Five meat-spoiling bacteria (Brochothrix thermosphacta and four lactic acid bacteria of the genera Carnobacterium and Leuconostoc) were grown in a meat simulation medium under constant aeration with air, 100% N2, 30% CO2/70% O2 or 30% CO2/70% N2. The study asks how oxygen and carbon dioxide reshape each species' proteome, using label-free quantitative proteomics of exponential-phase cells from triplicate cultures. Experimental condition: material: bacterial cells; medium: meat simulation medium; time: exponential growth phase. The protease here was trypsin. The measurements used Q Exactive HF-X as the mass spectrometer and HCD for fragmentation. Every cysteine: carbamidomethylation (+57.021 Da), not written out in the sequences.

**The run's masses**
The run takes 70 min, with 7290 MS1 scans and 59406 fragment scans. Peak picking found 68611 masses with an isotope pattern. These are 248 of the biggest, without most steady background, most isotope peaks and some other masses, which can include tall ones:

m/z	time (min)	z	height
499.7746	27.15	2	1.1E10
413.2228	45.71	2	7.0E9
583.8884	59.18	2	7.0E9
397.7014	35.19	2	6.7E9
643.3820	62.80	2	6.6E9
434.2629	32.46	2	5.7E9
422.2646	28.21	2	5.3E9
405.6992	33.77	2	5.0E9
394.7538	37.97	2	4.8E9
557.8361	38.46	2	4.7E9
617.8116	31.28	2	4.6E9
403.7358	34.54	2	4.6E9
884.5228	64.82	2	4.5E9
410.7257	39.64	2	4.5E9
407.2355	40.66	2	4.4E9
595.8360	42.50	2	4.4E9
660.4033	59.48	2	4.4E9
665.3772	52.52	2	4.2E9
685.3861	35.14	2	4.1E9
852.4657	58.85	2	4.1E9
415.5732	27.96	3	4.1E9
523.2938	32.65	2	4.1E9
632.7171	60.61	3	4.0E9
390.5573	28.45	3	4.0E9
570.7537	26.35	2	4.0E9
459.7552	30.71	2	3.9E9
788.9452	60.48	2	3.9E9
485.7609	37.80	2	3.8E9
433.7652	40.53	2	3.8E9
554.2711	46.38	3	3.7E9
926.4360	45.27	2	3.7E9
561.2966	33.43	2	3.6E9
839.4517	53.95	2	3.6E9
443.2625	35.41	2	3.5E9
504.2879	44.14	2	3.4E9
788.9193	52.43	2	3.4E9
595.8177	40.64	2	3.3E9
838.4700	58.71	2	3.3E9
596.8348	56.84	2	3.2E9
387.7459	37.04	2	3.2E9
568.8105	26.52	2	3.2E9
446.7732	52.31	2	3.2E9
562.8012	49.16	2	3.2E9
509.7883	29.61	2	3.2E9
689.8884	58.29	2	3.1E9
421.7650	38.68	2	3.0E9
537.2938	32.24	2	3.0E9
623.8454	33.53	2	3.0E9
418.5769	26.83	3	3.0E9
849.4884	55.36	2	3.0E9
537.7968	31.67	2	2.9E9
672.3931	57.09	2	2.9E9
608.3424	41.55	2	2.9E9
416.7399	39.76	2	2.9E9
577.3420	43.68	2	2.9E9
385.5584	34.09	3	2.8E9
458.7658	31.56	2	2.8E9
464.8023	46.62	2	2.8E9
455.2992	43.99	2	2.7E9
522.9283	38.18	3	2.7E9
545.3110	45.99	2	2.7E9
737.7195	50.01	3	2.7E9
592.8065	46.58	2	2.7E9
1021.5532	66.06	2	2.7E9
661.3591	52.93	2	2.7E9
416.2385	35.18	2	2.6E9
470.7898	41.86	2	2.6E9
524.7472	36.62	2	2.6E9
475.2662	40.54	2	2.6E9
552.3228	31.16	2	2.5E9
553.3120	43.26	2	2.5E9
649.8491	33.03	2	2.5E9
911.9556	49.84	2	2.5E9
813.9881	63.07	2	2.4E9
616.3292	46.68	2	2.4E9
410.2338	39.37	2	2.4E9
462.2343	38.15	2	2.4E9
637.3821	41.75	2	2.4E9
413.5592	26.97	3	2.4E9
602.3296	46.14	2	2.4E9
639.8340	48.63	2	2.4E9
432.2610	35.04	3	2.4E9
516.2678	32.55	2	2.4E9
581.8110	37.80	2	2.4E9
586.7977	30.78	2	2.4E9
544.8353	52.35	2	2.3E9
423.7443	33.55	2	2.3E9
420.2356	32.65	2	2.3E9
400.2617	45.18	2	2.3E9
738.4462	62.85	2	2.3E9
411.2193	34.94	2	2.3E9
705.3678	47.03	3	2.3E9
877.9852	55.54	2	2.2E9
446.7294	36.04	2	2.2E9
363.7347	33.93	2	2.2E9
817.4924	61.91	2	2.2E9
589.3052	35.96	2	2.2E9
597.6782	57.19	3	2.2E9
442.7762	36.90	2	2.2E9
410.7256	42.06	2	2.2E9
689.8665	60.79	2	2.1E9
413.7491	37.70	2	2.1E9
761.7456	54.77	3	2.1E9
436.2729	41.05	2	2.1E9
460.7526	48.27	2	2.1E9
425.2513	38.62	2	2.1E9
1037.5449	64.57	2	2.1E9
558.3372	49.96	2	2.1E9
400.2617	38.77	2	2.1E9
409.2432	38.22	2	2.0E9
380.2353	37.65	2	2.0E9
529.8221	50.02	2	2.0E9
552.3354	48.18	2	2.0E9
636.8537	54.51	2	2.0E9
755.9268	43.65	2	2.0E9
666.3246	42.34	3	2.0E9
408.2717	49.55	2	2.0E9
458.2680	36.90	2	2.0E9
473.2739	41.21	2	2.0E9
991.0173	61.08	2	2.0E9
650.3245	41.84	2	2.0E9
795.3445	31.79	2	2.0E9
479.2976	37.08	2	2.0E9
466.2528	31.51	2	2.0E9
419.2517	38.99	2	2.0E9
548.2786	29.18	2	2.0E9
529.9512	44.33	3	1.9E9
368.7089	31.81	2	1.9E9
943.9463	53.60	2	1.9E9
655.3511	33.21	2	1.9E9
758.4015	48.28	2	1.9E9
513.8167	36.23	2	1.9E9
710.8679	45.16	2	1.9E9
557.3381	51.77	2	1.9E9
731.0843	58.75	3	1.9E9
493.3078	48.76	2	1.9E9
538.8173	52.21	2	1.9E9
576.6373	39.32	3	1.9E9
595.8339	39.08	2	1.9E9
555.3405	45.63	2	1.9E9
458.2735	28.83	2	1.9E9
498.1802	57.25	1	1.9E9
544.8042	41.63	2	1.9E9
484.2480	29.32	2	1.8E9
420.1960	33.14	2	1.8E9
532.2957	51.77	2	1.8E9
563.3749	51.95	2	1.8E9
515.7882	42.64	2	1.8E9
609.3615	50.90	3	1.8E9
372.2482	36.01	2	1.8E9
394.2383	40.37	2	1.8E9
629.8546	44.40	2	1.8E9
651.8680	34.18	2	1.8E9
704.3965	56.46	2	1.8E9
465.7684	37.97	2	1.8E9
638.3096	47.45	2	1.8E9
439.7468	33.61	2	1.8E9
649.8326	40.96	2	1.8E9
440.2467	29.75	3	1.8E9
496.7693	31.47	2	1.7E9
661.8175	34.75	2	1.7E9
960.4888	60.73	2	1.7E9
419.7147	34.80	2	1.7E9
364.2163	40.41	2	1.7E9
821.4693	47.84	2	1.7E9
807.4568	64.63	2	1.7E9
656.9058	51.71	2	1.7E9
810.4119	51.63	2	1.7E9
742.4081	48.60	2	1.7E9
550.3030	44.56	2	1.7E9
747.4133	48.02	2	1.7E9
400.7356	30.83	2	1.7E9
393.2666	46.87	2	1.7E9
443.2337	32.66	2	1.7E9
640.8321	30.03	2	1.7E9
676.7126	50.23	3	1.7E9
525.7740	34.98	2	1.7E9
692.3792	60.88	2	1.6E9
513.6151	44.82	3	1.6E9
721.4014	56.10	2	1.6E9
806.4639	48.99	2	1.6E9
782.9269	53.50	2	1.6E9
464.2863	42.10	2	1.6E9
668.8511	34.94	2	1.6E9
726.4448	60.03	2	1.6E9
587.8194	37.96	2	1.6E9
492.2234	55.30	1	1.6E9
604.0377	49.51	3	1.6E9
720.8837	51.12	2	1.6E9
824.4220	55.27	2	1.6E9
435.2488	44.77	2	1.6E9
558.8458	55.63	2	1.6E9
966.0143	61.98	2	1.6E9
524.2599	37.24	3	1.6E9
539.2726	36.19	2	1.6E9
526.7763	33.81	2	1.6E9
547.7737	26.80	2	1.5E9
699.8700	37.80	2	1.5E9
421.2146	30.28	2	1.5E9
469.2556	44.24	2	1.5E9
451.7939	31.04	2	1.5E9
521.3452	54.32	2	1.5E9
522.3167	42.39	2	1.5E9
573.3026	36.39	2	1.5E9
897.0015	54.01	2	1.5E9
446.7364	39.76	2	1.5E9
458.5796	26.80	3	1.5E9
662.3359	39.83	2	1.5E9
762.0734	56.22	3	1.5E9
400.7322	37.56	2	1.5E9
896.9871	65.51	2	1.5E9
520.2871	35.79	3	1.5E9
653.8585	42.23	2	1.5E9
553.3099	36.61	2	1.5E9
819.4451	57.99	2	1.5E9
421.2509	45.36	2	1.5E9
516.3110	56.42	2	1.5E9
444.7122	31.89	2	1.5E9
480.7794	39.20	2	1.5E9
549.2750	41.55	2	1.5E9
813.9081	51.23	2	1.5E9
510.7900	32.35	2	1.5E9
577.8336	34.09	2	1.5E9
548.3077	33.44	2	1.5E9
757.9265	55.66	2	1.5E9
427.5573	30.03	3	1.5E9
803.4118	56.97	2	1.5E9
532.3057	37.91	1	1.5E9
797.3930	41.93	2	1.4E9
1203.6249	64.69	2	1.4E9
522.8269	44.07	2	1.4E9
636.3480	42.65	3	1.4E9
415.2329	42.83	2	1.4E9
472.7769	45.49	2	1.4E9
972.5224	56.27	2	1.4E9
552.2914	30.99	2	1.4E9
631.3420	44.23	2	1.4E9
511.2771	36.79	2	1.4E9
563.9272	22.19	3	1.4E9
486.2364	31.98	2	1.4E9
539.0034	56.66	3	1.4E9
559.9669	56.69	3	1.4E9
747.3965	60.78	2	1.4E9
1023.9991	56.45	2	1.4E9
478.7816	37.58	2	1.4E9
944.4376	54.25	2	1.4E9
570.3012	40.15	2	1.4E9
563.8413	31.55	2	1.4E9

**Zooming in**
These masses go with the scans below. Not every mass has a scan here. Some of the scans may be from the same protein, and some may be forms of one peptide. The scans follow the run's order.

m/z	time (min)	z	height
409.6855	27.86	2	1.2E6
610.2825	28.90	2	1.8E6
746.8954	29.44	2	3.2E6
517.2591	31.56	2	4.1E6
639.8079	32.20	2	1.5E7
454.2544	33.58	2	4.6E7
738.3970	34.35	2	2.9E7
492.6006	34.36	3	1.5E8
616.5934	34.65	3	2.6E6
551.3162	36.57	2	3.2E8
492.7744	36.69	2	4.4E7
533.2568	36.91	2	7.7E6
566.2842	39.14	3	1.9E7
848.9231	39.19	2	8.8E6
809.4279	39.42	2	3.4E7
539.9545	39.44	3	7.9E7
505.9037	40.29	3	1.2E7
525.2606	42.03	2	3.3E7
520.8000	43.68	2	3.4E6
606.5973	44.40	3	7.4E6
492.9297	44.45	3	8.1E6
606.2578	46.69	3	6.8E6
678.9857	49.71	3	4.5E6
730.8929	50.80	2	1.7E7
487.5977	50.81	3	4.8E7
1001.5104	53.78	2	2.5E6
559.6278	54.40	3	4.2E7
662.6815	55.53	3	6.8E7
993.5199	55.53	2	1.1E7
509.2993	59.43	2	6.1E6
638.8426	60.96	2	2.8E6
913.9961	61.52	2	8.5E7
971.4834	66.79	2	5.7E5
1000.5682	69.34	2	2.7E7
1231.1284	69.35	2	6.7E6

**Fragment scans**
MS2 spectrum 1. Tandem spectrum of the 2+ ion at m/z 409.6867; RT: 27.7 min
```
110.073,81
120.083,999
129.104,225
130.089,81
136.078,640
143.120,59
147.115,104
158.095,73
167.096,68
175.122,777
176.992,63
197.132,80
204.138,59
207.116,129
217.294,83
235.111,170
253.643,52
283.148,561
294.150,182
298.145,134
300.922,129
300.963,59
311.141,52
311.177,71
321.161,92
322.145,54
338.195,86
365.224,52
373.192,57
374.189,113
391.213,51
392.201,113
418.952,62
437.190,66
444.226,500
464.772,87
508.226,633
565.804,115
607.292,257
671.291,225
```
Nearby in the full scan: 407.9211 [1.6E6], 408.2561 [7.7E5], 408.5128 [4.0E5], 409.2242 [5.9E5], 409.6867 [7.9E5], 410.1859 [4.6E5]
Annotated peaks: no assignments
Match: no reliable match

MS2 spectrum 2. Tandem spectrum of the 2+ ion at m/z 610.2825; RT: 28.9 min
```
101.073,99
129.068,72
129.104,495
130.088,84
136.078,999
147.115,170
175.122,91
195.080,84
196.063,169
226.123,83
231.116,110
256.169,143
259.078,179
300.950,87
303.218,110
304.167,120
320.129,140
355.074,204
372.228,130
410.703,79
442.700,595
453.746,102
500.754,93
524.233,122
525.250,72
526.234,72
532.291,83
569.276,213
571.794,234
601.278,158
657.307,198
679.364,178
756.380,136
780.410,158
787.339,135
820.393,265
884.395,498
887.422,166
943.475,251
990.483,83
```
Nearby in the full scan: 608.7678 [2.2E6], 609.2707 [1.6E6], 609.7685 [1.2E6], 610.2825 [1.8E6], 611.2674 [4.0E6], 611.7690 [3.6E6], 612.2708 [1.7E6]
Annotated peaks: 147.115 y1+, 303.218 y2+, 532.291 y4+, 679.364 y5+, 780.410 y6+, 943.475 y7+, 129.104 y1-H2O+, 130.088 y1-NH3+, 259.078 b2-H2O+, 601.278 prec-H2O++, 526.234 YTFN internal, 136.078 Imm-Y
Match: EM[Oxidation]YTFNDRK, 99%
From: Histidine--tRNA ligase (hisS, A0A1D2L7L8)

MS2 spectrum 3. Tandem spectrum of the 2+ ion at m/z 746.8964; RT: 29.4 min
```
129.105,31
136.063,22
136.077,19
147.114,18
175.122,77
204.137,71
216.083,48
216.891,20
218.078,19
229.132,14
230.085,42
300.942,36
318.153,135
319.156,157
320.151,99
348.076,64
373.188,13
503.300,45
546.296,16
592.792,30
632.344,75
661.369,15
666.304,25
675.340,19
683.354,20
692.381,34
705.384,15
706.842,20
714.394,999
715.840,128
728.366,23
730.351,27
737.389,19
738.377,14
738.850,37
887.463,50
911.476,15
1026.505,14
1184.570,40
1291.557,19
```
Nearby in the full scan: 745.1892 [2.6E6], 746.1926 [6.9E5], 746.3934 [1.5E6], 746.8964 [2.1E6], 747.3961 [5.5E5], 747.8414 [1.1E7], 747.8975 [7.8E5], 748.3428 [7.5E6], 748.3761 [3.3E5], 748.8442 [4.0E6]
Annotated peaks: 175.122 y1+, 503.300 y5+, 661.369 y7+, 887.463 y9+, 229.132 y2-NH3+, 737.389 prec-H2O++
Match: SM[Oxidation]TLRPEGTASVAR at M+1, 65%
From: Histidine--tRNA ligase (hisS, A0A1D2L7L8), if the peptide is right

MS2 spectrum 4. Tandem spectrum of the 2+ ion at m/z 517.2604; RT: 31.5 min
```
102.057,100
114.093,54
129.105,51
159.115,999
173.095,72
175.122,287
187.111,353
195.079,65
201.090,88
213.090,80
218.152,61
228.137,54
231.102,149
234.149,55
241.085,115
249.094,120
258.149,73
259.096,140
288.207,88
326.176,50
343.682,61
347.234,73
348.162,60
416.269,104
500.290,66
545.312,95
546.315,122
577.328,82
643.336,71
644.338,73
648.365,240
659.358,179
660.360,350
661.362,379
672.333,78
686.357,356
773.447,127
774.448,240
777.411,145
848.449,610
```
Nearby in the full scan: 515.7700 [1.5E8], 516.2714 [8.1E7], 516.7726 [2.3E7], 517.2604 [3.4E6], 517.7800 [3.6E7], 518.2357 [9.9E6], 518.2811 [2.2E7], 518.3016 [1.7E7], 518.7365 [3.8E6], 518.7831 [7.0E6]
Annotated peaks: 175.122 y1+, 686.357 y6+, 343.682 y6++, 249.094 b2+, 348.162 b3+, 102.057 Imm-E
Match: M[Oxidation]TVPEVADR, 90%
From: Cysteine--tRNA ligase (cysS, A0A1D2LV38)

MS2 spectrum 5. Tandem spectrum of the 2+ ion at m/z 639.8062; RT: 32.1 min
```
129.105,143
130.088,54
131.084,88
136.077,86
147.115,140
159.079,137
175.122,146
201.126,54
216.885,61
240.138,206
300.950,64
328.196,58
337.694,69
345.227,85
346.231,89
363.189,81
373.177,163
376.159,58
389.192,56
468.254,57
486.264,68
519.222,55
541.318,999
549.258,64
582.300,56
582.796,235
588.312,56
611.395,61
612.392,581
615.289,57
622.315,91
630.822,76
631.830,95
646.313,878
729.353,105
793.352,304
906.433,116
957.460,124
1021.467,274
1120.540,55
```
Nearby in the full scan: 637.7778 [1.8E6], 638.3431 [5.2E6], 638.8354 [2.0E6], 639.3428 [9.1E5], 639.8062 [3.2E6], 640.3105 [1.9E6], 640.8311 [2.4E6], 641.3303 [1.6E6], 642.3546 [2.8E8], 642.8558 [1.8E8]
Annotated peaks: 147.115 y1+, 549.258 y5+, 646.313 y6+, 793.352 y7+, 906.433 y8+, 1021.467 y9+, 1120.540 y10+, 159.079 b2+, 373.177 b4+, 486.264 b5+, 129.105 y1-H2O+, 130.088 y1-NH3+, 729.353 y7-CH4SO+, 240.138 b3-H2O+, 468.254 b5-H2O+, 615.289 b6-H2O+, 131.084 a2+, 201.126 TV internal, 376.159 DIM[Oxidation] internal
Match: GTVDIM[Oxidation]PGESEK, 99%
From: Histidine--tRNA ligase (hisS, A0A1D2L7L8)

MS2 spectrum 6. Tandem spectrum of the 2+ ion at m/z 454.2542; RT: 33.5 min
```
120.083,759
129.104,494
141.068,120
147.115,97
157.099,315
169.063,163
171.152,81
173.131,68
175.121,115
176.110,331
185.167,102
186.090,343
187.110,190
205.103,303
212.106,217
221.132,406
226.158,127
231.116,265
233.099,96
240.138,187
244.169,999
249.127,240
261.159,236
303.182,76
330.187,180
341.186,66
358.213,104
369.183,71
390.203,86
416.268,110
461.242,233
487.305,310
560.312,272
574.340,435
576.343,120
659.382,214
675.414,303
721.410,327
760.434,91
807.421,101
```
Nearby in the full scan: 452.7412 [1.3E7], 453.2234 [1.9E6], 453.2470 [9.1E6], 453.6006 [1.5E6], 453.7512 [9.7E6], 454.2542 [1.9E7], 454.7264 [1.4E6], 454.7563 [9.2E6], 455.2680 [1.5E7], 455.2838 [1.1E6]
Annotated peaks: 261.159 y2+, 390.203 y3+, 461.242 y4+, 560.312 y5+, 659.382 y6+, 760.434 y7+, 249.127 b2+, 231.116 b2-H2O+, 330.187 b3-H2O+, 221.132 a2+, 120.083 Imm-F
Match: FTVVAEKN, 99%
From: NAD(P)-dependent oxidoreductase (BTBSAS_10138, A0A1D2LC33)

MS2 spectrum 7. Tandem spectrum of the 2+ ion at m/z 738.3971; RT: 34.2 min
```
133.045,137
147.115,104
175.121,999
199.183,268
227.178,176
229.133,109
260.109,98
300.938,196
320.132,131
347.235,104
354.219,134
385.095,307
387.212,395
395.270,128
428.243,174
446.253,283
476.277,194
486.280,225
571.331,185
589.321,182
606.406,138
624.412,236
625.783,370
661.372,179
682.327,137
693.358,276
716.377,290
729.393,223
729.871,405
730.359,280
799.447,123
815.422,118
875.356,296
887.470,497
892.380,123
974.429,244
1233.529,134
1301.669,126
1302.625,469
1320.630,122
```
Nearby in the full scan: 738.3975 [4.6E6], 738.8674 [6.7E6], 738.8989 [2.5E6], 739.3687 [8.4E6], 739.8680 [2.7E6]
Annotated peaks: 175.121 y1+, 661.372 y7+, 887.470 y9+, 320.132 b3+, 589.321 b5+, 815.422 b7+, 1301.669 b13+, 229.133 y2-NH3+, 729.393 prec-H2O++
Match: SMTLRPEGTASVAR, 90%
From: Histidine--tRNA ligase (hisS, A0A1D2L7L8)

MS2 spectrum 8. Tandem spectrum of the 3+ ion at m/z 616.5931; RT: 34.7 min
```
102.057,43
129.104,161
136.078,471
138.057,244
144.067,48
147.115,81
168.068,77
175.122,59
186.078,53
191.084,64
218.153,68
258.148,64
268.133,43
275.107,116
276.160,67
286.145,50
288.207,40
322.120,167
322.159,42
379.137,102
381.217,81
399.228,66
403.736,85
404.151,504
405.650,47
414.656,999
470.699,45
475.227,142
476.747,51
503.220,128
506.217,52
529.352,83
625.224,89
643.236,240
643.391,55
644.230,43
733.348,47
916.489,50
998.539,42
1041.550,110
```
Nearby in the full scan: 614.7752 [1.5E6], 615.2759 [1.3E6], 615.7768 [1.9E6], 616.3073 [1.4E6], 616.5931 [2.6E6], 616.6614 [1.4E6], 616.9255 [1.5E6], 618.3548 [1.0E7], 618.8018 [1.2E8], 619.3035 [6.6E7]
Annotated peaks: 147.115 y1+, 276.160 y2+, 506.217 y4+, 733.348 y6+, 258.148 y2-H2O+, 322.159 a2+, 136.078 Imm-Y
Match: YWM[Oxidation]HNGYM[Oxidation]NIDDEK, 90%
From: Cysteine--tRNA ligase (cysS, A0A1D2LV38)

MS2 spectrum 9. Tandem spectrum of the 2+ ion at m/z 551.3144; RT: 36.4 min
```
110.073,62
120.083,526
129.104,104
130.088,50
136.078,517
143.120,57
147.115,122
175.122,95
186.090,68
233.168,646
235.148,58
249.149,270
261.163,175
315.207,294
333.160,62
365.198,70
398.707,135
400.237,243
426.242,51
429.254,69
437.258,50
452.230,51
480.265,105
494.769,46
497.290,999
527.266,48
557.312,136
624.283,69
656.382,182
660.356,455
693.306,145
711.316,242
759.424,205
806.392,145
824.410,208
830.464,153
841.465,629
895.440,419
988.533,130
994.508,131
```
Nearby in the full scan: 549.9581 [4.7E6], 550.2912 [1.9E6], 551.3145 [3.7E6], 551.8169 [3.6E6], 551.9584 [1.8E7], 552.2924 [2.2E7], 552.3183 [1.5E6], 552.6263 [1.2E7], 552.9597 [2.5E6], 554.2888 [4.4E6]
Annotated peaks: 147.115 y1+, 315.207 y3+, 557.312 y5+, 656.382 y6+, 841.465 y8+, 988.533 y9+, 494.769 y9++, 261.163 b2+, 129.104 y1-H2O+, 130.088 y1-NH3+, 426.242 y4-NH3+, 233.168 a2+, 333.160 FGQ internal, 120.083 Imm-F
Match: LFGQVNQPAK, 99%
From: Histidine--tRNA ligase (hisS, A0A1D2L7L8)
Likely also present: AGVHSGDSIAVYPPQR (3+), giving 175.122 y1+, 365.198 b4+, 400.237 y3+, 452.230 b5+, 497.290 y4+, 624.283 b7+, 660.356 y5+, 711.316 b8+, 759.424 y6+, 830.464 y7+, 895.440 b10+, 994.508 b11+

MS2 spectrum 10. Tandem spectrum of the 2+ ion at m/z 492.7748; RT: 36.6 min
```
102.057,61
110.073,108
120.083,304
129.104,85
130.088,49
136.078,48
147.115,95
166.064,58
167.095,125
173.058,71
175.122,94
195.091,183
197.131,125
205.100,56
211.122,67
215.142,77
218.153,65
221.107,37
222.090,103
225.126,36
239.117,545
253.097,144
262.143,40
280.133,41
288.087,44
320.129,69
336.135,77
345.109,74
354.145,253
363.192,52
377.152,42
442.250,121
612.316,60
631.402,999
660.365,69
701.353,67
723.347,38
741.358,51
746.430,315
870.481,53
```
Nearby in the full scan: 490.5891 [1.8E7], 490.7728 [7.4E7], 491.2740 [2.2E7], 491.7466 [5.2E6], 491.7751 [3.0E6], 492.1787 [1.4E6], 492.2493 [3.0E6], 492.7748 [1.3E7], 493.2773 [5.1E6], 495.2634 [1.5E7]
Annotated peaks: 175.122 y1+, 631.402 y5+, 746.430 y6+, 442.250 y7++, 239.117 b2+, 354.145 b3+, 221.107 b2-H2O+, 336.135 b3-H2O+, 211.122 a2+, 253.097 HD internal, 110.073 Imm-H, 120.083 Imm-F
Match: THDPIVFR, 99%
From: Cysteine--tRNA ligase (cysS, A0A1D2LV38)

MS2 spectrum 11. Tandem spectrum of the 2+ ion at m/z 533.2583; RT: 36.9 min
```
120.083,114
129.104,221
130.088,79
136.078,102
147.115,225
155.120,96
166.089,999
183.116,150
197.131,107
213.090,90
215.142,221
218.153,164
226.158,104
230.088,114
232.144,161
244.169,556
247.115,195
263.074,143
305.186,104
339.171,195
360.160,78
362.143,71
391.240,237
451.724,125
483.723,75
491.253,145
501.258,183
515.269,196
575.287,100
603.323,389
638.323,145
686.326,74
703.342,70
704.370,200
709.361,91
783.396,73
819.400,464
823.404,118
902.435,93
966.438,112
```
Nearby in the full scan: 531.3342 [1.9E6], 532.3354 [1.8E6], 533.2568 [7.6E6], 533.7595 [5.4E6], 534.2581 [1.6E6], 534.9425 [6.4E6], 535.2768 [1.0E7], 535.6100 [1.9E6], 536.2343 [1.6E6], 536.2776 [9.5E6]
Annotated peaks: 147.115 y1+, 244.169 y2+, 391.240 y3+, 603.323 y5+, 704.370 y6+, 819.400 y7+, 966.438 y8+, 483.723 y8++, 247.115 b2+, 362.143 b3+, 129.104 y1-H2O+, 130.088 y1-NH3+, 226.158 y2-H2O+, 902.435 y8-CH4SO+, 451.724 y8-CH4SO++, 183.116 b2-CH4SO+, 501.258 prec-CH4SO++, 360.160 PDF internal, 120.083 Imm-F
Match: VM[Oxidation]DTPDFPK, 99%
From: NAD(P)-dependent oxidoreductase (BTBSAS_10138, A0A1D2LC33)

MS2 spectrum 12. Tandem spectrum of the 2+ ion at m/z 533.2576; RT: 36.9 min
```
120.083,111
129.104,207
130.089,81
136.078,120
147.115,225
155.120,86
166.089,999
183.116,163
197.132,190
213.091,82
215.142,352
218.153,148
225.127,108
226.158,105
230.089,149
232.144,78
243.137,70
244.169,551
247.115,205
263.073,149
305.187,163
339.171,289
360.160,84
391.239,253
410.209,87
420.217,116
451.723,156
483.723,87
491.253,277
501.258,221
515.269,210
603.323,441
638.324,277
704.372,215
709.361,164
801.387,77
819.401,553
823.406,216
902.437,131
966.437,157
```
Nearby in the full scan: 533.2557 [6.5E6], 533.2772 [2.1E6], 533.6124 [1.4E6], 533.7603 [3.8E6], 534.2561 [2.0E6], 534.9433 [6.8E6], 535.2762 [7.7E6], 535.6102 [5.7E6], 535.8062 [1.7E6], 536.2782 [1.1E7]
Same precursor as scan 11 and at about the same time. The peaks in common include that scan's y1+, y2+, y3+, y5+, y6+, y7+, y8+ and y8++.
Annotated peaks: 147.115 y1+, 244.169 y2+, 391.239 y3+, 603.323 y5+, 704.372 y6+, 819.401 y7+, 966.437 y8+, 483.723 y8++, 247.115 b2+, 129.104 y1-H2O+, 130.089 y1-NH3+, 226.158 y2-H2O+, 801.387 y7-H2O+, 902.437 y8-CH4SO+, 451.723 y8-CH4SO++, 183.116 b2-CH4SO+, 501.258 prec-CH4SO++, 360.160 PDF internal, 120.083 Imm-F
Match: VM[Oxidation]DTPDFPK, 99%
From: NAD(P)-dependent oxidoreductase (BTBSAS_10138, A0A1D2LC33)

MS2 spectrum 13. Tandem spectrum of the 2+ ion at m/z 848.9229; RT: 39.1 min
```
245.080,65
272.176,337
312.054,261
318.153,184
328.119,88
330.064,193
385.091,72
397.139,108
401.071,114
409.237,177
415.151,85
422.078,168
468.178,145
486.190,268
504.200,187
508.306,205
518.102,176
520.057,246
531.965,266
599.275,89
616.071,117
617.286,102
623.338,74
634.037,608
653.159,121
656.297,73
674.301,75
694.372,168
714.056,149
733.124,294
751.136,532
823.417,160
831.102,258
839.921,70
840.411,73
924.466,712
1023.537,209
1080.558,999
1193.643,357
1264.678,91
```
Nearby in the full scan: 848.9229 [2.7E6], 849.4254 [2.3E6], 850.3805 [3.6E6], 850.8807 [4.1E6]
Annotated peaks: 272.176 y2+, 409.237 y3+, 508.306 y4+, 623.338 y5+, 694.372 y6+, 823.417 y7+, 924.466 y8+, 1023.537 y9+, 1080.558 y10+, 1193.643 y11+, 1264.678 y12+, 245.080 b2+, 504.200 b5+, 617.286 b6+, 674.301 b7+, 328.119 b3-H2O+, 415.151 b4-H2O+, 486.190 b5-H2O+, 599.275 b6-H2O+, 656.297 b7-H2O+, 839.921 prec-H2O++, 840.411 prec-NH3++
Match: EDTSALGVTEADVHPR, 99%
From: Cysteine--tRNA ligase (cysS, A0A1D2LV38)

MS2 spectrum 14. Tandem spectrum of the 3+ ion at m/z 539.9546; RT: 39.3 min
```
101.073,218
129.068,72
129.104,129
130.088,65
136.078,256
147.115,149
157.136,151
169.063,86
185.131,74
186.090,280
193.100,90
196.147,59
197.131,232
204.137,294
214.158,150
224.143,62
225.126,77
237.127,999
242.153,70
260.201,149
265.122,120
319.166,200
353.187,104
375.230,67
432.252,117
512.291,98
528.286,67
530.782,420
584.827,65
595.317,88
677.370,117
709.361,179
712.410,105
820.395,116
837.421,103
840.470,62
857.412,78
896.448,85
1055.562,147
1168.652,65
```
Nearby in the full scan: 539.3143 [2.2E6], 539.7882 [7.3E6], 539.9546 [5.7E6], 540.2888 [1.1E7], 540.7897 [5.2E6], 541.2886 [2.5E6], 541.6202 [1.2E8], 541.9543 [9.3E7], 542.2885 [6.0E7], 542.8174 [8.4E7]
Annotated peaks: 147.115 y1+, 260.201 y2+, 375.230 y3+, 512.291 y4+, 712.410 y6+, 840.470 y7+, 1055.562 y9+, 528.286 y9++, 1168.652 y10+, 584.827 y10++, 677.370 y12++, 265.122 b2+, 129.104 y1-H2O+, 130.088 y1-NH3+, 237.127 a2+, 186.090 GQ internal, 101.073 Imm-Q, 136.078 Imm-Y
Match: TYGQLSQQSLHDLK, 99%
From: Cysteine--tRNA ligase (cysS, A0A1D2LV38)
Likely also present: QLQNYLDGK (2+), giving 204.137 y2+, 242.153 b2+, 319.166 y3+, 432.252 y4+, 595.317 y5+, 709.361 y6+, 837.421 y7+

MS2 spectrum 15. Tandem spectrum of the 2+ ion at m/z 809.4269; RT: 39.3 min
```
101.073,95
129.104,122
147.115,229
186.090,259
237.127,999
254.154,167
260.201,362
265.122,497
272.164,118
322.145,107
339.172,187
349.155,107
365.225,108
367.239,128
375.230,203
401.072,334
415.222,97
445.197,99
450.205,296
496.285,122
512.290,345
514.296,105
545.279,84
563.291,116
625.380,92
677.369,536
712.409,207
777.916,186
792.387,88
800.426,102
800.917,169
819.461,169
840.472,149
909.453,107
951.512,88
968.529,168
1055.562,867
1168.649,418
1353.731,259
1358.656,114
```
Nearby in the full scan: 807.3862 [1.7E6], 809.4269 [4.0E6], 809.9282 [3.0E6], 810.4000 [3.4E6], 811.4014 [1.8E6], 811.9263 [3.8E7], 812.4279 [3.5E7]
The same neutral mass as scan 14, in a different charge state and at about the same time. Recurring here: that scan's y2+, y3+, y4+, y6+, y7+, y9+, y10+ and y12++.
Annotated peaks: 147.115 y1+, 260.201 y2+, 375.230 y3+, 512.290 y4+, 625.380 y5+, 712.409 y6+, 840.472 y7+, 968.529 y8+, 1055.562 y9+, 1168.649 y10+, 1353.731 y12+, 677.369 y12++, 265.122 b2+, 322.145 b3+, 450.205 b4+, 563.291 b5+, 1358.656 b12+, 129.104 y1-H2O+, 951.512 y8-NH3+, 545.279 b5-H2O+, 237.127 a2+, 800.426 prec-H2O++, 800.917 prec-NH3++, 186.090 GQ internal, 349.155 YGQ internal, 101.073 Imm-Q
Match: TYGQLSQQSLHDLK, 99%
From: Cysteine--tRNA ligase (cysS, A0A1D2LV38)

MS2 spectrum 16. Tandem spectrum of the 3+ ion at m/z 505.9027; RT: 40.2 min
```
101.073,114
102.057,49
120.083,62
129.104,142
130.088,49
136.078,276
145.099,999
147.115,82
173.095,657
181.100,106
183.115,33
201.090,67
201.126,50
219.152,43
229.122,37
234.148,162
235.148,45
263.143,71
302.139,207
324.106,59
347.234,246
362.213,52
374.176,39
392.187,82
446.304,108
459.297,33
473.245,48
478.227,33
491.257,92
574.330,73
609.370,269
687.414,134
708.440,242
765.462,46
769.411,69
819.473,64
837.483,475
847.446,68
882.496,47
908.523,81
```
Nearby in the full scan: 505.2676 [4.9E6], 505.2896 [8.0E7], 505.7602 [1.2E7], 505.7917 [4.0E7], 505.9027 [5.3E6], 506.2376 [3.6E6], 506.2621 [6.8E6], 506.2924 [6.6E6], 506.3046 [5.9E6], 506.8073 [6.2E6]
Annotated peaks: 147.115 y1+, 478.227 b4+, 130.088 y1-NH3+
Match: PGWHIECSAMAEK, 40%
From: Cysteine--tRNA ligase (cysS, A0A1D2LV38), if the peptide is right

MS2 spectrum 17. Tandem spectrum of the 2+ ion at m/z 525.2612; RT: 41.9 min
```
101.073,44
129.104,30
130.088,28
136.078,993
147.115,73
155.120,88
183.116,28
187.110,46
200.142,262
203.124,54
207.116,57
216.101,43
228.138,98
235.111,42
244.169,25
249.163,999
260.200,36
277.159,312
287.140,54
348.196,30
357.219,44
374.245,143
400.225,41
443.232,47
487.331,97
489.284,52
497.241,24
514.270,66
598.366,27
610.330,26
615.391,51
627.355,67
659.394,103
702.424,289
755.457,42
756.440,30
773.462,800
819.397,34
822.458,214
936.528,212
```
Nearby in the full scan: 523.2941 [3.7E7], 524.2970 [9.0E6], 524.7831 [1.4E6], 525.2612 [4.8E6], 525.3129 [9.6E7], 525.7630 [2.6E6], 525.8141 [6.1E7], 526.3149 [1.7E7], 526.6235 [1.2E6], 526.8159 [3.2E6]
Relative to scan 12, this peptide measures about 15.99 Da lighter. Shared peaks include scan 12's y1+, y2+ and y7+.
Annotated peaks: 147.115 y1+, 244.169 y2+, 819.397 y7+, 130.088 y1-NH3+, 203.124 a2+
Match: VMDTPDFPK, 90%
From: NAD(P)-dependent oxidoreductase (BTBSAS_10138, A0A1D2LC33)

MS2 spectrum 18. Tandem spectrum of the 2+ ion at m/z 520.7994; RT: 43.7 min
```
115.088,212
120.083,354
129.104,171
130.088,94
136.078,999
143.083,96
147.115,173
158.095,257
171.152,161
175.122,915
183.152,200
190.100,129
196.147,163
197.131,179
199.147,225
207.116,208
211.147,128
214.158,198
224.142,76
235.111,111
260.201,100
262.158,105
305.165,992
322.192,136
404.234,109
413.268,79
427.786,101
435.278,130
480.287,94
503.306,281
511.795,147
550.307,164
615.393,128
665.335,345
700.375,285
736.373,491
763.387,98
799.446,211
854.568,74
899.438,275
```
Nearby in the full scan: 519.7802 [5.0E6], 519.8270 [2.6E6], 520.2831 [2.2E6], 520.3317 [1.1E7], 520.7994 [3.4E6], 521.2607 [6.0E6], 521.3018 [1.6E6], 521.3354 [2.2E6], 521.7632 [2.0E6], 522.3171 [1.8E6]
Annotated peaks: 147.115 y1+, 260.201 y2+, 480.287 y4+, 700.375 y6+, 799.446 y7+, 129.104 y1-H2O+, 130.088 y1-NH3+, 224.142 b2-H2O+, 763.387 b7-H2O+, 214.158 a2+, 511.795 prec-H2O++, 136.078 Imm-Y
Match: QIVGYGYIK, 99%
From: Uncharacterized protein (BTBSAS_10055, A0A1D2KV13)
Likely also present: AAYADDFIR (2+), giving 143.083 b2+, 175.122 y1+, 435.278 y3+, 550.307 y4+, 665.335 y5+, 736.373 y6+, 899.438 y7+

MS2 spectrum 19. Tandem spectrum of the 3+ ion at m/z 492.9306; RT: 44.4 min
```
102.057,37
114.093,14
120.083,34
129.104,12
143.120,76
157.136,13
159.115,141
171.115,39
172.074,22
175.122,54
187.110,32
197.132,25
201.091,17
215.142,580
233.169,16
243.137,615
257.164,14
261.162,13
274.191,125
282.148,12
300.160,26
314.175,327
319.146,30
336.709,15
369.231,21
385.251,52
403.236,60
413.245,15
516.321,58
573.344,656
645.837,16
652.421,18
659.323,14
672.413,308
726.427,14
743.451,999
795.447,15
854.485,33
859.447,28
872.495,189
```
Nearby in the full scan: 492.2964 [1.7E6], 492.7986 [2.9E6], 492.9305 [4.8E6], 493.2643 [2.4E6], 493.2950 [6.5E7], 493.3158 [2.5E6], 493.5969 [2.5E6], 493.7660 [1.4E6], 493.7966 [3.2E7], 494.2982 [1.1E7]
Annotated peaks: 659.323 y5+, 859.447 y7+, 645.837 y11++, 187.110 b2+, 159.115 a2+, 120.083 Imm-F
Match: SVGNFITVHDM[Oxidation]LK, 90%
From: Cysteine--tRNA ligase (cysS, A0A1D2LV38)

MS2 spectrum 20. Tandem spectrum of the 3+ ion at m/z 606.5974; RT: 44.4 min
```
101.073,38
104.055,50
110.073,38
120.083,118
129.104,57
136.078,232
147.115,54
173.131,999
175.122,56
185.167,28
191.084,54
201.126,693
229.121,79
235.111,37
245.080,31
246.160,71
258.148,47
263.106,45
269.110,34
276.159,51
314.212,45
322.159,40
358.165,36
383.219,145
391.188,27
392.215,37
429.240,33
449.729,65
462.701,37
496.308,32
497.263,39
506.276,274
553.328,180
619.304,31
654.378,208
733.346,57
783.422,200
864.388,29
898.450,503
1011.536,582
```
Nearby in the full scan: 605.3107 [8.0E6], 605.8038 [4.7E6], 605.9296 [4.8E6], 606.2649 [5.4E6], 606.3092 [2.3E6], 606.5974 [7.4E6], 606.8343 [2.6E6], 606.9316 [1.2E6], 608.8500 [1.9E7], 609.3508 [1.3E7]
Annotated peaks: 147.115 y1+, 276.159 y2+, 391.188 y3+, 619.304 y5+, 733.346 y6+, 864.388 y7+, 129.104 y1-H2O+, 258.148 y2-H2O+, 322.159 a2+, 104.055 Imm-M, 110.073 Imm-H, 136.078 Imm-Y
Match: YWMHNGYMNIDDEK at M+2, 85% or YWMHN[Deamidated]GYMNIDDEK at M+1, 5%
The extra dalton could be deamidation or an isotope peak.
From: Cysteine--tRNA ligase (cysS, A0A1D2LV38)

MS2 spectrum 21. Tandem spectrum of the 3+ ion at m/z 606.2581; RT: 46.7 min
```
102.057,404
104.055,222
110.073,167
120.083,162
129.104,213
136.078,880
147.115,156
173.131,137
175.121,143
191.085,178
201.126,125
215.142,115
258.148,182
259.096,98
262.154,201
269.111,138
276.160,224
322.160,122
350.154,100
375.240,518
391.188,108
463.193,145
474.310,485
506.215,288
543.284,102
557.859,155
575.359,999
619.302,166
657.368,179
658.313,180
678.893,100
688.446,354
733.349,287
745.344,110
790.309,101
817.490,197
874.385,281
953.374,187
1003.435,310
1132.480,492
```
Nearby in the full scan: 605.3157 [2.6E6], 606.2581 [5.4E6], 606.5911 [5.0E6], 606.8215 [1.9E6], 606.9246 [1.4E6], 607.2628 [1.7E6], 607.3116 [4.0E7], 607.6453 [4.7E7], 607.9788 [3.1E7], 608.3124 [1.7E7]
Compared with scan 8, this peptide measures about 31.01 Da lighter. Recurring here: scan 8's y1+, y2+, y4+ and y6+.
Annotated peaks: 147.115 y1+, 276.160 y2+, 391.188 y3+, 506.215 y4+, 619.302 y5+, 733.349 y6+, 350.154 b2+, 790.309 b6+, 953.374 b7+, 129.104 y1-H2O+, 258.148 y2-H2O+, 322.160 a2+, 102.057 Imm-E, 104.055 Imm-M, 110.073 Imm-H, 136.078 Imm-Y
Match: YWMHN[Deamidated]GYMNIDDEK, 95%
From: Cysteine--tRNA ligase (cysS, A0A1D2LV38)

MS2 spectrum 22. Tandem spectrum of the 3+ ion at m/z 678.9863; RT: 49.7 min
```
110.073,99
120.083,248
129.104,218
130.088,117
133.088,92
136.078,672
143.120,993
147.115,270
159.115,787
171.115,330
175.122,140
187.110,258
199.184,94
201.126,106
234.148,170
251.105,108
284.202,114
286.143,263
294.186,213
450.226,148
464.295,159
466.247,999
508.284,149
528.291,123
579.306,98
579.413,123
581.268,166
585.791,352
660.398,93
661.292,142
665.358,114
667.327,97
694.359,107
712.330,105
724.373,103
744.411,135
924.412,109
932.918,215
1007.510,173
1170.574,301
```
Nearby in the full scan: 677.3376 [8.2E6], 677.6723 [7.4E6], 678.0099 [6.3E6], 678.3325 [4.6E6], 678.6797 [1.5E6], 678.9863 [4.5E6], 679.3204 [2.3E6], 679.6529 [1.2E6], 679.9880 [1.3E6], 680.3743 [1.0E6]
Annotated peaks: 147.115 y1+, 234.148 y2+, 450.226 y4+, 581.268 y5+, 694.359 y6+, 932.918 y15++, 171.115 b2+, 286.143 b3+, 129.104 y1-H2O+, 130.088 y1-NH3+, 924.412 y15-NH3++, 143.120 a2+, 110.073 Imm-H, 120.083 Imm-F, 136.078 Imm-Y
Match: GLDYYNHTTFEIMSESK, 90%
From: Histidine--tRNA ligase (hisS, A0A1D2L7L8)

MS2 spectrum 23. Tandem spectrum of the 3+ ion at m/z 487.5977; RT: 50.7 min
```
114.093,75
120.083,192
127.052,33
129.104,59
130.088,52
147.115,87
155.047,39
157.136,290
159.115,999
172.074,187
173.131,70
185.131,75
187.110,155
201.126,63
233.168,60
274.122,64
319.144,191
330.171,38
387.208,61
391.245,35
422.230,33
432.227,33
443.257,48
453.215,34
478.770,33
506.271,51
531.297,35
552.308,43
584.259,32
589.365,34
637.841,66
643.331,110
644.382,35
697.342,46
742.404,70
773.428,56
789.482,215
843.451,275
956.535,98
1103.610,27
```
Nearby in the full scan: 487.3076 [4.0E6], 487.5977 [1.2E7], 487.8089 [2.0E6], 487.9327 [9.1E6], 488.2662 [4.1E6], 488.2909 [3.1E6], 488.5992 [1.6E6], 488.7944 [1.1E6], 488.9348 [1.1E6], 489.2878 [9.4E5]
Compared with scan 19, the neutral mass is about 16.00 Da lighter. The peaks in common include that scan's b2+. Shifted by that mass, divided by the ion's charge: that scan's y5+ to 643.331, y7+ to 843.451, y11++ to 637.841.
Annotated peaks: 147.115 y1+, 391.245 y3+, 506.271 y4+, 643.331 y5+, 742.404 y6+, 843.451 y7+, 422.230 y7++, 956.535 y8+, 478.770 y8++, 1103.610 y9+, 552.308 y9++, 637.841 y11++, 187.110 b2+, 129.104 y1-H2O+, 130.088 y1-NH3+, 159.115 a2+, 172.074 GN internal, 173.131 TV-CO internal, 201.126 TV internal, 319.144 GNF internal, 432.227 GNFI internal, 453.215 TVHD internal, 120.083 Imm-F
Match: SVGNFITVHDMLK, 99%
From: Cysteine--tRNA ligase (cysS, A0A1D2LV38)

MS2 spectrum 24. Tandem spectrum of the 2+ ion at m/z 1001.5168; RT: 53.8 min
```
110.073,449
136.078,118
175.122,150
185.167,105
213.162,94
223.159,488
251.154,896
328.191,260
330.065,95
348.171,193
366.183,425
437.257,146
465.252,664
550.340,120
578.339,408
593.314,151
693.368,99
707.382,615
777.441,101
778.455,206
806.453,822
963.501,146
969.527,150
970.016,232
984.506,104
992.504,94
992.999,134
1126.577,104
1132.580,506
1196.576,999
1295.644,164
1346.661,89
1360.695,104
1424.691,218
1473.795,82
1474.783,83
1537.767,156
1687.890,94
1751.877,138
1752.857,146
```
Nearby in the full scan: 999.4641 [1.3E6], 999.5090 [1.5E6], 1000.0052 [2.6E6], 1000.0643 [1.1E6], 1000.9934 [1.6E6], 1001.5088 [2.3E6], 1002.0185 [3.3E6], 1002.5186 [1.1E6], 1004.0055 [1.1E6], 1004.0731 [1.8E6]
Annotated peaks: 175.122 y1+, 593.314 y5+, 1196.576 y10+, 1295.644 y11+, 1424.691 y12+, 1537.767 y13+, 1751.877 y15+, 251.154 b2+, 366.183 b3+, 465.252 b4+, 578.339 b5+, 707.382 b6+, 806.453 b7+, 1132.580 y10-CH4SO+, 1360.695 y12-CH4SO+, 348.171 b3-H2O+, 223.159 a2+, 437.257 a4+, 550.340 a5+, 778.455 a7+, 992.504 prec-H2O++, 992.999 prec-NH3++, 185.167 VI-CO internal, 213.162 VI internal, 328.191 LDV internal, 110.073 Imm-H, 136.078 Imm-Y
Match: HLDVIEVPYVEDATM[Oxidation]VR, 99%
From: Histidine--tRNA ligase (hisS, A0A1D2L7L8)

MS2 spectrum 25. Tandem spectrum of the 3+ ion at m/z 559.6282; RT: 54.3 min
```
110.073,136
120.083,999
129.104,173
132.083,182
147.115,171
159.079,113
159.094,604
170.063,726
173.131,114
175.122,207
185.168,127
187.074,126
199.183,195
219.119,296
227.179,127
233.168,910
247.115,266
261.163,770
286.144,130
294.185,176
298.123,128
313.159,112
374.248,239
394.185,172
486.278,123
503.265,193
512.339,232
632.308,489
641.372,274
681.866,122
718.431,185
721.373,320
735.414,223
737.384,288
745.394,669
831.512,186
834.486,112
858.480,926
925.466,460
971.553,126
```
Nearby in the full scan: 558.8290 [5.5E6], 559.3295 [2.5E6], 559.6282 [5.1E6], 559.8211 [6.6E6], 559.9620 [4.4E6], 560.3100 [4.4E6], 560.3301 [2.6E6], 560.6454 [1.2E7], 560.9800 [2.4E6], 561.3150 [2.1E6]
Annotated peaks: 147.115 y1+, 294.185 y2+, 735.414 y6+, 834.486 y7+, 971.553 y8+, 486.278 y8++, 681.866 y11++, 129.104 y1-H2O+, 737.384 y12-NH3++, 298.123 b2-NH3+, 110.073 Imm-H, 120.083 Imm-F, 159.094 Imm-W
Match: WQYVEHVAQEIFK, 99%
From: Histidine--tRNA ligase (hisS, A0A1D2L7L8)

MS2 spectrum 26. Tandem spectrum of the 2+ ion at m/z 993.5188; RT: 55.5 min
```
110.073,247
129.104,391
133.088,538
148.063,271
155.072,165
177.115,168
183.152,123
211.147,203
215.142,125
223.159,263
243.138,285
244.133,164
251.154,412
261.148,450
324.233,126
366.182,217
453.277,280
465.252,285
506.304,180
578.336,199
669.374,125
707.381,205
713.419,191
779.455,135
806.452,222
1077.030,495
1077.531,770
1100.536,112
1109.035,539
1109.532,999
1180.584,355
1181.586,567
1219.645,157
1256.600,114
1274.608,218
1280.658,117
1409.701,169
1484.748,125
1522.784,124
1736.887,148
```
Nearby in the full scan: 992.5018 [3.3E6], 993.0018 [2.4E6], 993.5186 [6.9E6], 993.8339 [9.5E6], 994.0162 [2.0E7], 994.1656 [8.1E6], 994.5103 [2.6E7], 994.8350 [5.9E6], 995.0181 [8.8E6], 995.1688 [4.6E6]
Relative to scan 24, the neutral mass is about 16.00 Da lighter. Shared peaks include that scan's b2+, b3+, b4+, b5+, b6+ and b7+. Shifted by that mass: scan 24's y10+ to 1180.584.
Annotated peaks: 1180.584 y10+, 251.154 b2+, 366.182 b3+, 465.252 b4+, 578.336 b5+, 707.381 b6+, 806.452 b7+, 223.159 a2+, 110.073 Imm-H
Match: HLDVIEVPYVEDATMVR, 90%
From: Histidine--tRNA ligase (hisS, A0A1D2L7L8)
Likely also present: KTYIYTTDNSSPLLELE (2+), giving 148.063 y1+, 261.148 y2+, 506.304 b4+, 669.374 b5+, 713.419 y6+, 1100.536 b9+, 1274.608 b11+, 1484.748 b13+

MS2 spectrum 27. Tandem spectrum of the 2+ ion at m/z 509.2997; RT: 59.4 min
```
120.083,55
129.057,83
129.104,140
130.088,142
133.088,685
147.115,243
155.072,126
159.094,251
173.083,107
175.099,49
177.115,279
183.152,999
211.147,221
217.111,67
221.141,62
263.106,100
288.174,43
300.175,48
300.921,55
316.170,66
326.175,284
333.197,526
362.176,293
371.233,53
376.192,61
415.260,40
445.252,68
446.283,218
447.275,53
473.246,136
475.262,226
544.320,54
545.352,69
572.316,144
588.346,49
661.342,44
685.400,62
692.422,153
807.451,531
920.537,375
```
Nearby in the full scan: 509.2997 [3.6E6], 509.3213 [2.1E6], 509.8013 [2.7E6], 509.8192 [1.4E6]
Annotated peaks: 147.115 y1+, 333.197 y2+, 446.283 y3+, 545.352 y4+, 692.422 y5+, 807.451 y6+, 920.537 y7+, 211.147 b2+, 326.175 b3+, 473.246 b4+, 572.316 b5+, 685.400 b6+, 129.104 y1-H2O+, 130.088 y1-NH3+, 316.170 y2-NH3+, 183.152 a2+, 445.252 a4+, 544.320 a5+, 263.106 DF internal, 300.175 LW internal, 362.176 DFV internal, 376.192 LDF internal, 475.262 LDFV internal, 120.083 Imm-F, 159.094 Imm-W
Match: PLDFVLWK, 99%
From: Cysteine--tRNA ligase (cysS, A0A1D2LV38)

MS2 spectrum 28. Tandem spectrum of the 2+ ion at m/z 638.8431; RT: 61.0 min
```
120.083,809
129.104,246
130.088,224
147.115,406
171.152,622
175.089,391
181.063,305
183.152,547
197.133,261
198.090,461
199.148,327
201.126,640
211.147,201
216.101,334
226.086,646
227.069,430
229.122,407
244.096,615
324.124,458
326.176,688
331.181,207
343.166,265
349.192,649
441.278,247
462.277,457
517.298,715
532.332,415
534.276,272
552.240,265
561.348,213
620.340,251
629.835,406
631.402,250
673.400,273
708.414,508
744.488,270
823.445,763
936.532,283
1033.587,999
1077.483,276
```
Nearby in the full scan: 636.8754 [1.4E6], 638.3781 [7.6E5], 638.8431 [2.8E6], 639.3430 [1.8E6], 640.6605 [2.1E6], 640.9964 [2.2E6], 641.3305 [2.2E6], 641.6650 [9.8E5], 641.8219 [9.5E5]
Annotated peaks: 147.115 y1+, 349.192 y2+, 462.277 y3+, 561.348 y4+, 708.414 y5+, 823.445 y6+, 936.532 y7+, 1033.587 y8+, 517.298 y8++, 244.096 b2+, 129.104 y1-H2O+, 130.088 y1-NH3+, 331.181 y2-H2O+, 226.086 b2-H2O+, 227.069 b2-NH3+, 324.124 b3-NH3+, 552.240 b5-NH3+, 216.101 a2+, 629.835 prec-H2O++, 183.152 PL-CO internal, 201.126 LD-CO internal, 211.147 PL internal, 229.122 LD internal, 326.176 DPL internal, 120.083 Imm-F
Match: QDPLDFVLW[Oxidation]K, 90%
From: Cysteine--tRNA ligase (cysS, A0A1D2LV38)

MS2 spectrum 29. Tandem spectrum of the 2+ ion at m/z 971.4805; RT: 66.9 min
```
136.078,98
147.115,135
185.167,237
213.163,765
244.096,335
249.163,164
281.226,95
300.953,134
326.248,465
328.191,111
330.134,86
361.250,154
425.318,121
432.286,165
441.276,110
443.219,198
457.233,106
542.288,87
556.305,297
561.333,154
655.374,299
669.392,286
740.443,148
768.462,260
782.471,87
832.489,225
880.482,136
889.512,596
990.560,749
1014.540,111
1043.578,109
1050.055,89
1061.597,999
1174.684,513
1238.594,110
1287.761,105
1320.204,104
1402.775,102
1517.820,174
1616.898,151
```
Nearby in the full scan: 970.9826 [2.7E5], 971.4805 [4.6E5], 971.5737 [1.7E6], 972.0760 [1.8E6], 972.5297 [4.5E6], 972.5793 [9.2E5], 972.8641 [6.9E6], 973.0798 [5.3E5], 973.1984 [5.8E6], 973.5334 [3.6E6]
Annotated peaks: no assignments
Match: no confident match

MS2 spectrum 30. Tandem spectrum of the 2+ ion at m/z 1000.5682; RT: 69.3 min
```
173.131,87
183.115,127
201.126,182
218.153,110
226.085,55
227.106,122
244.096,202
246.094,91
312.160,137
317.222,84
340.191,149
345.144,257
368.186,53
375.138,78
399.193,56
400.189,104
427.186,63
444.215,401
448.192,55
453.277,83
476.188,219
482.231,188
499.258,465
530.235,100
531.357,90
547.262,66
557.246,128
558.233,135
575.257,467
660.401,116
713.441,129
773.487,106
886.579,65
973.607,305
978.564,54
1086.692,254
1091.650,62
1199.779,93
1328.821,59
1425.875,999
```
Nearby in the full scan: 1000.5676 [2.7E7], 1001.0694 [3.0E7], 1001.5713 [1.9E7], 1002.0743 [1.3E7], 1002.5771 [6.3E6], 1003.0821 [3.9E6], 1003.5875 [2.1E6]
Annotated peaks: 218.153 y2+, 317.222 y3+, 531.357 y5+, 660.401 y6+, 773.487 y7+, 886.579 y8+, 973.607 y9+, 1086.692 y10+, 1199.779 y11+, 1328.821 y12+, 1425.875 y13+, 713.441 y13++, 201.126 b2+, 444.215 b4+, 575.257 b5+, 183.115 b2-H2O+, 312.160 b3-H2O+, 427.186 b4-NH3+, 557.246 b5-H2O+, 558.233 b5-NH3+, 173.131 a2+, 547.262 a5+, 226.085 EN-H2O internal, 227.106 PE internal, 244.096 EN internal, 246.094 NM internal, 340.191 PEI internal, 345.144 TEN internal, 375.138 ENM internal, 453.277 PEII internal, 476.188 TENM internal
Match: VTENMPEIISLIETLVAK, 99%
From: Cysteine--tRNA ligase (cysS, A0A1D2LV38)

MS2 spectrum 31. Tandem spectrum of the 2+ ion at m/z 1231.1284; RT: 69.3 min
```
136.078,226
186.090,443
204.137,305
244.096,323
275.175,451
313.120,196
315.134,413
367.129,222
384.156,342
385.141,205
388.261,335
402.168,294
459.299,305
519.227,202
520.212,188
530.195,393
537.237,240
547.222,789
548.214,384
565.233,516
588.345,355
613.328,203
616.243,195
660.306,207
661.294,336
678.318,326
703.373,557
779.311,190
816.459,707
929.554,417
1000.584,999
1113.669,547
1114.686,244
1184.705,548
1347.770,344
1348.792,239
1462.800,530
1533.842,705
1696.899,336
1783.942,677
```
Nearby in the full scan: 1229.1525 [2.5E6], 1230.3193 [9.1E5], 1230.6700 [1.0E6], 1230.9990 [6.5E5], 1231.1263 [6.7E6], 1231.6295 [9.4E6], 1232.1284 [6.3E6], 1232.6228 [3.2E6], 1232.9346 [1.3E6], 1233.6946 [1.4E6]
Annotated peaks: 204.137 y2+, 275.175 y3+, 388.261 y4+, 459.299 y5+, 588.345 y6+, 703.373 y7+, 816.459 y8+, 1000.584 y10+, 1113.669 y11+, 1184.705 y12+, 1347.770 y13+, 1462.800 y14+, 1533.842 y15+, 1696.899 y16+, 1783.942 y17+, 186.090 b2+, 315.134 b3+, 402.168 b4+, 565.233 b5+, 678.318 b6+, 384.156 b4-H2O+, 385.141 b4-NH3+, 547.222 b5-H2O+, 660.306 b6-H2O+, 661.294 b6-NH3+, 537.237 a5+, 244.096 NE internal, 136.078 Imm-Y
Match: ANESYISYADYAIAIIDEALAGK, 99%
From: NAD(P)-dependent oxidoreductase (BTBSAS_10138, A0A1D2LC33)

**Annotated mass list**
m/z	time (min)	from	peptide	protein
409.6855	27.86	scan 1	unassigned	-
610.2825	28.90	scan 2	EM[Oxidation]YTFNDRK	hisS
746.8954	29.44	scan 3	SM[Oxidation]TLRPEGTASVAR at M+1 (uncertain)	hisS, if the peptide is right
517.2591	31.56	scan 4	M[Oxidation]TVPEVADR	cysS
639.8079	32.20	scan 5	GTVDIM[Oxidation]PGESEK	hisS
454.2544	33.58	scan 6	FTVVAEKN	NAD(P)-dependent oxidoreductase (A0A1D2LC33)
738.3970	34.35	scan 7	SMTLRPEGTASVAR	hisS
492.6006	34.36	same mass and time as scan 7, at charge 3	SMTLRPEGTASVAR	hisS
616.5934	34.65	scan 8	YWM[Oxidation]HNGYM[Oxidation]NIDDEK	cysS
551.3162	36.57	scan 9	LFGQVNQPAK	hisS
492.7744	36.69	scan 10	THDPIVFR	cysS
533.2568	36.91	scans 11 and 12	VM[Oxidation]DTPDFPK	NAD(P)-dependent oxidoreductase (A0A1D2LC33)
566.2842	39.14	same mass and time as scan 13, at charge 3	EDTSALGVTEADVHPR	cysS
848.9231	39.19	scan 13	EDTSALGVTEADVHPR	cysS
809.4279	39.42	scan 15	TYGQLSQQSLHDLK	cysS
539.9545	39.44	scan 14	TYGQLSQQSLHDLK	cysS
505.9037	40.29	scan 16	PGWHIECSAMAEK (only a guess)	cysS, if the peptide is right
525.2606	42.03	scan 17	VMDTPDFPK	NAD(P)-dependent oxidoreductase (A0A1D2LC33)
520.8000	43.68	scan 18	QIVGYGYIK	Uncharacterized protein (A0A1D2KV13)
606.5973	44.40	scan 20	YWMHNGYMNIDDEK at M+2	cysS
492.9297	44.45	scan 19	SVGNFITVHDM[Oxidation]LK	cysS
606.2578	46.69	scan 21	YWMHN[Deamidated]GYMNIDDEK	cysS
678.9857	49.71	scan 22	GLDYYNHTTFEIMSESK	hisS
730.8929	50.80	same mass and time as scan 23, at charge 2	SVGNFITVHDMLK	cysS
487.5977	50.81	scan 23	SVGNFITVHDMLK	cysS
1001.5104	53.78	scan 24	HLDVIEVPYVEDATM[Oxidation]VR	hisS
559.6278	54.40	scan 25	WQYVEHVAQEIFK	hisS
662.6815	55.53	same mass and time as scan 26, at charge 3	HLDVIEVPYVEDATMVR	hisS
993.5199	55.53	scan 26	HLDVIEVPYVEDATMVR	hisS
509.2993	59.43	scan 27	PLDFVLWK	cysS
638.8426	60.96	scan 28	QDPLDFVLW[Oxidation]K	cysS
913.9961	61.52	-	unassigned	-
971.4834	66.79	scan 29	unassigned	-
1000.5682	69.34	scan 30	VTENMPEIISLIETLVAK	cysS
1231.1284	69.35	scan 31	ANESYISYADYAIAIIDEALAGK	NAD(P)-dependent oxidoreductase (A0A1D2LC33)

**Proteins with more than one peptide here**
- Scans 2, 5, 7, 9, 22, 24, 25 and 26: 7 peptides of Histidine--tRNA ligase (hisS, A0A1D2L7L8). These scans cover residues 8-32, 64-72, 75-88, 95-104 and 242-275 of its 428 residues. Scan 3 may belong here too.
- Scans 4, 8, 10, 13, 14, 15, 19, 20, 21, 23, 27, 28 and 30: 9 peptides of Cysteine--tRNA ligase (cysS, A0A1D2LV38). These scans cover residues 84-92, 99-132, 151-164, 176-185, 253-266 and 270-290 of its 472 residues. Scan 16 may belong here too.
- Scans 6, 11, 12, 17 and 31: 3 peptides of NAD(P)-dependent oxidoreductase (BTBSAS_10138, A0A1D2LC33). These scans cover residues 113-121, 175-197 and 203-210 of its 210 residues.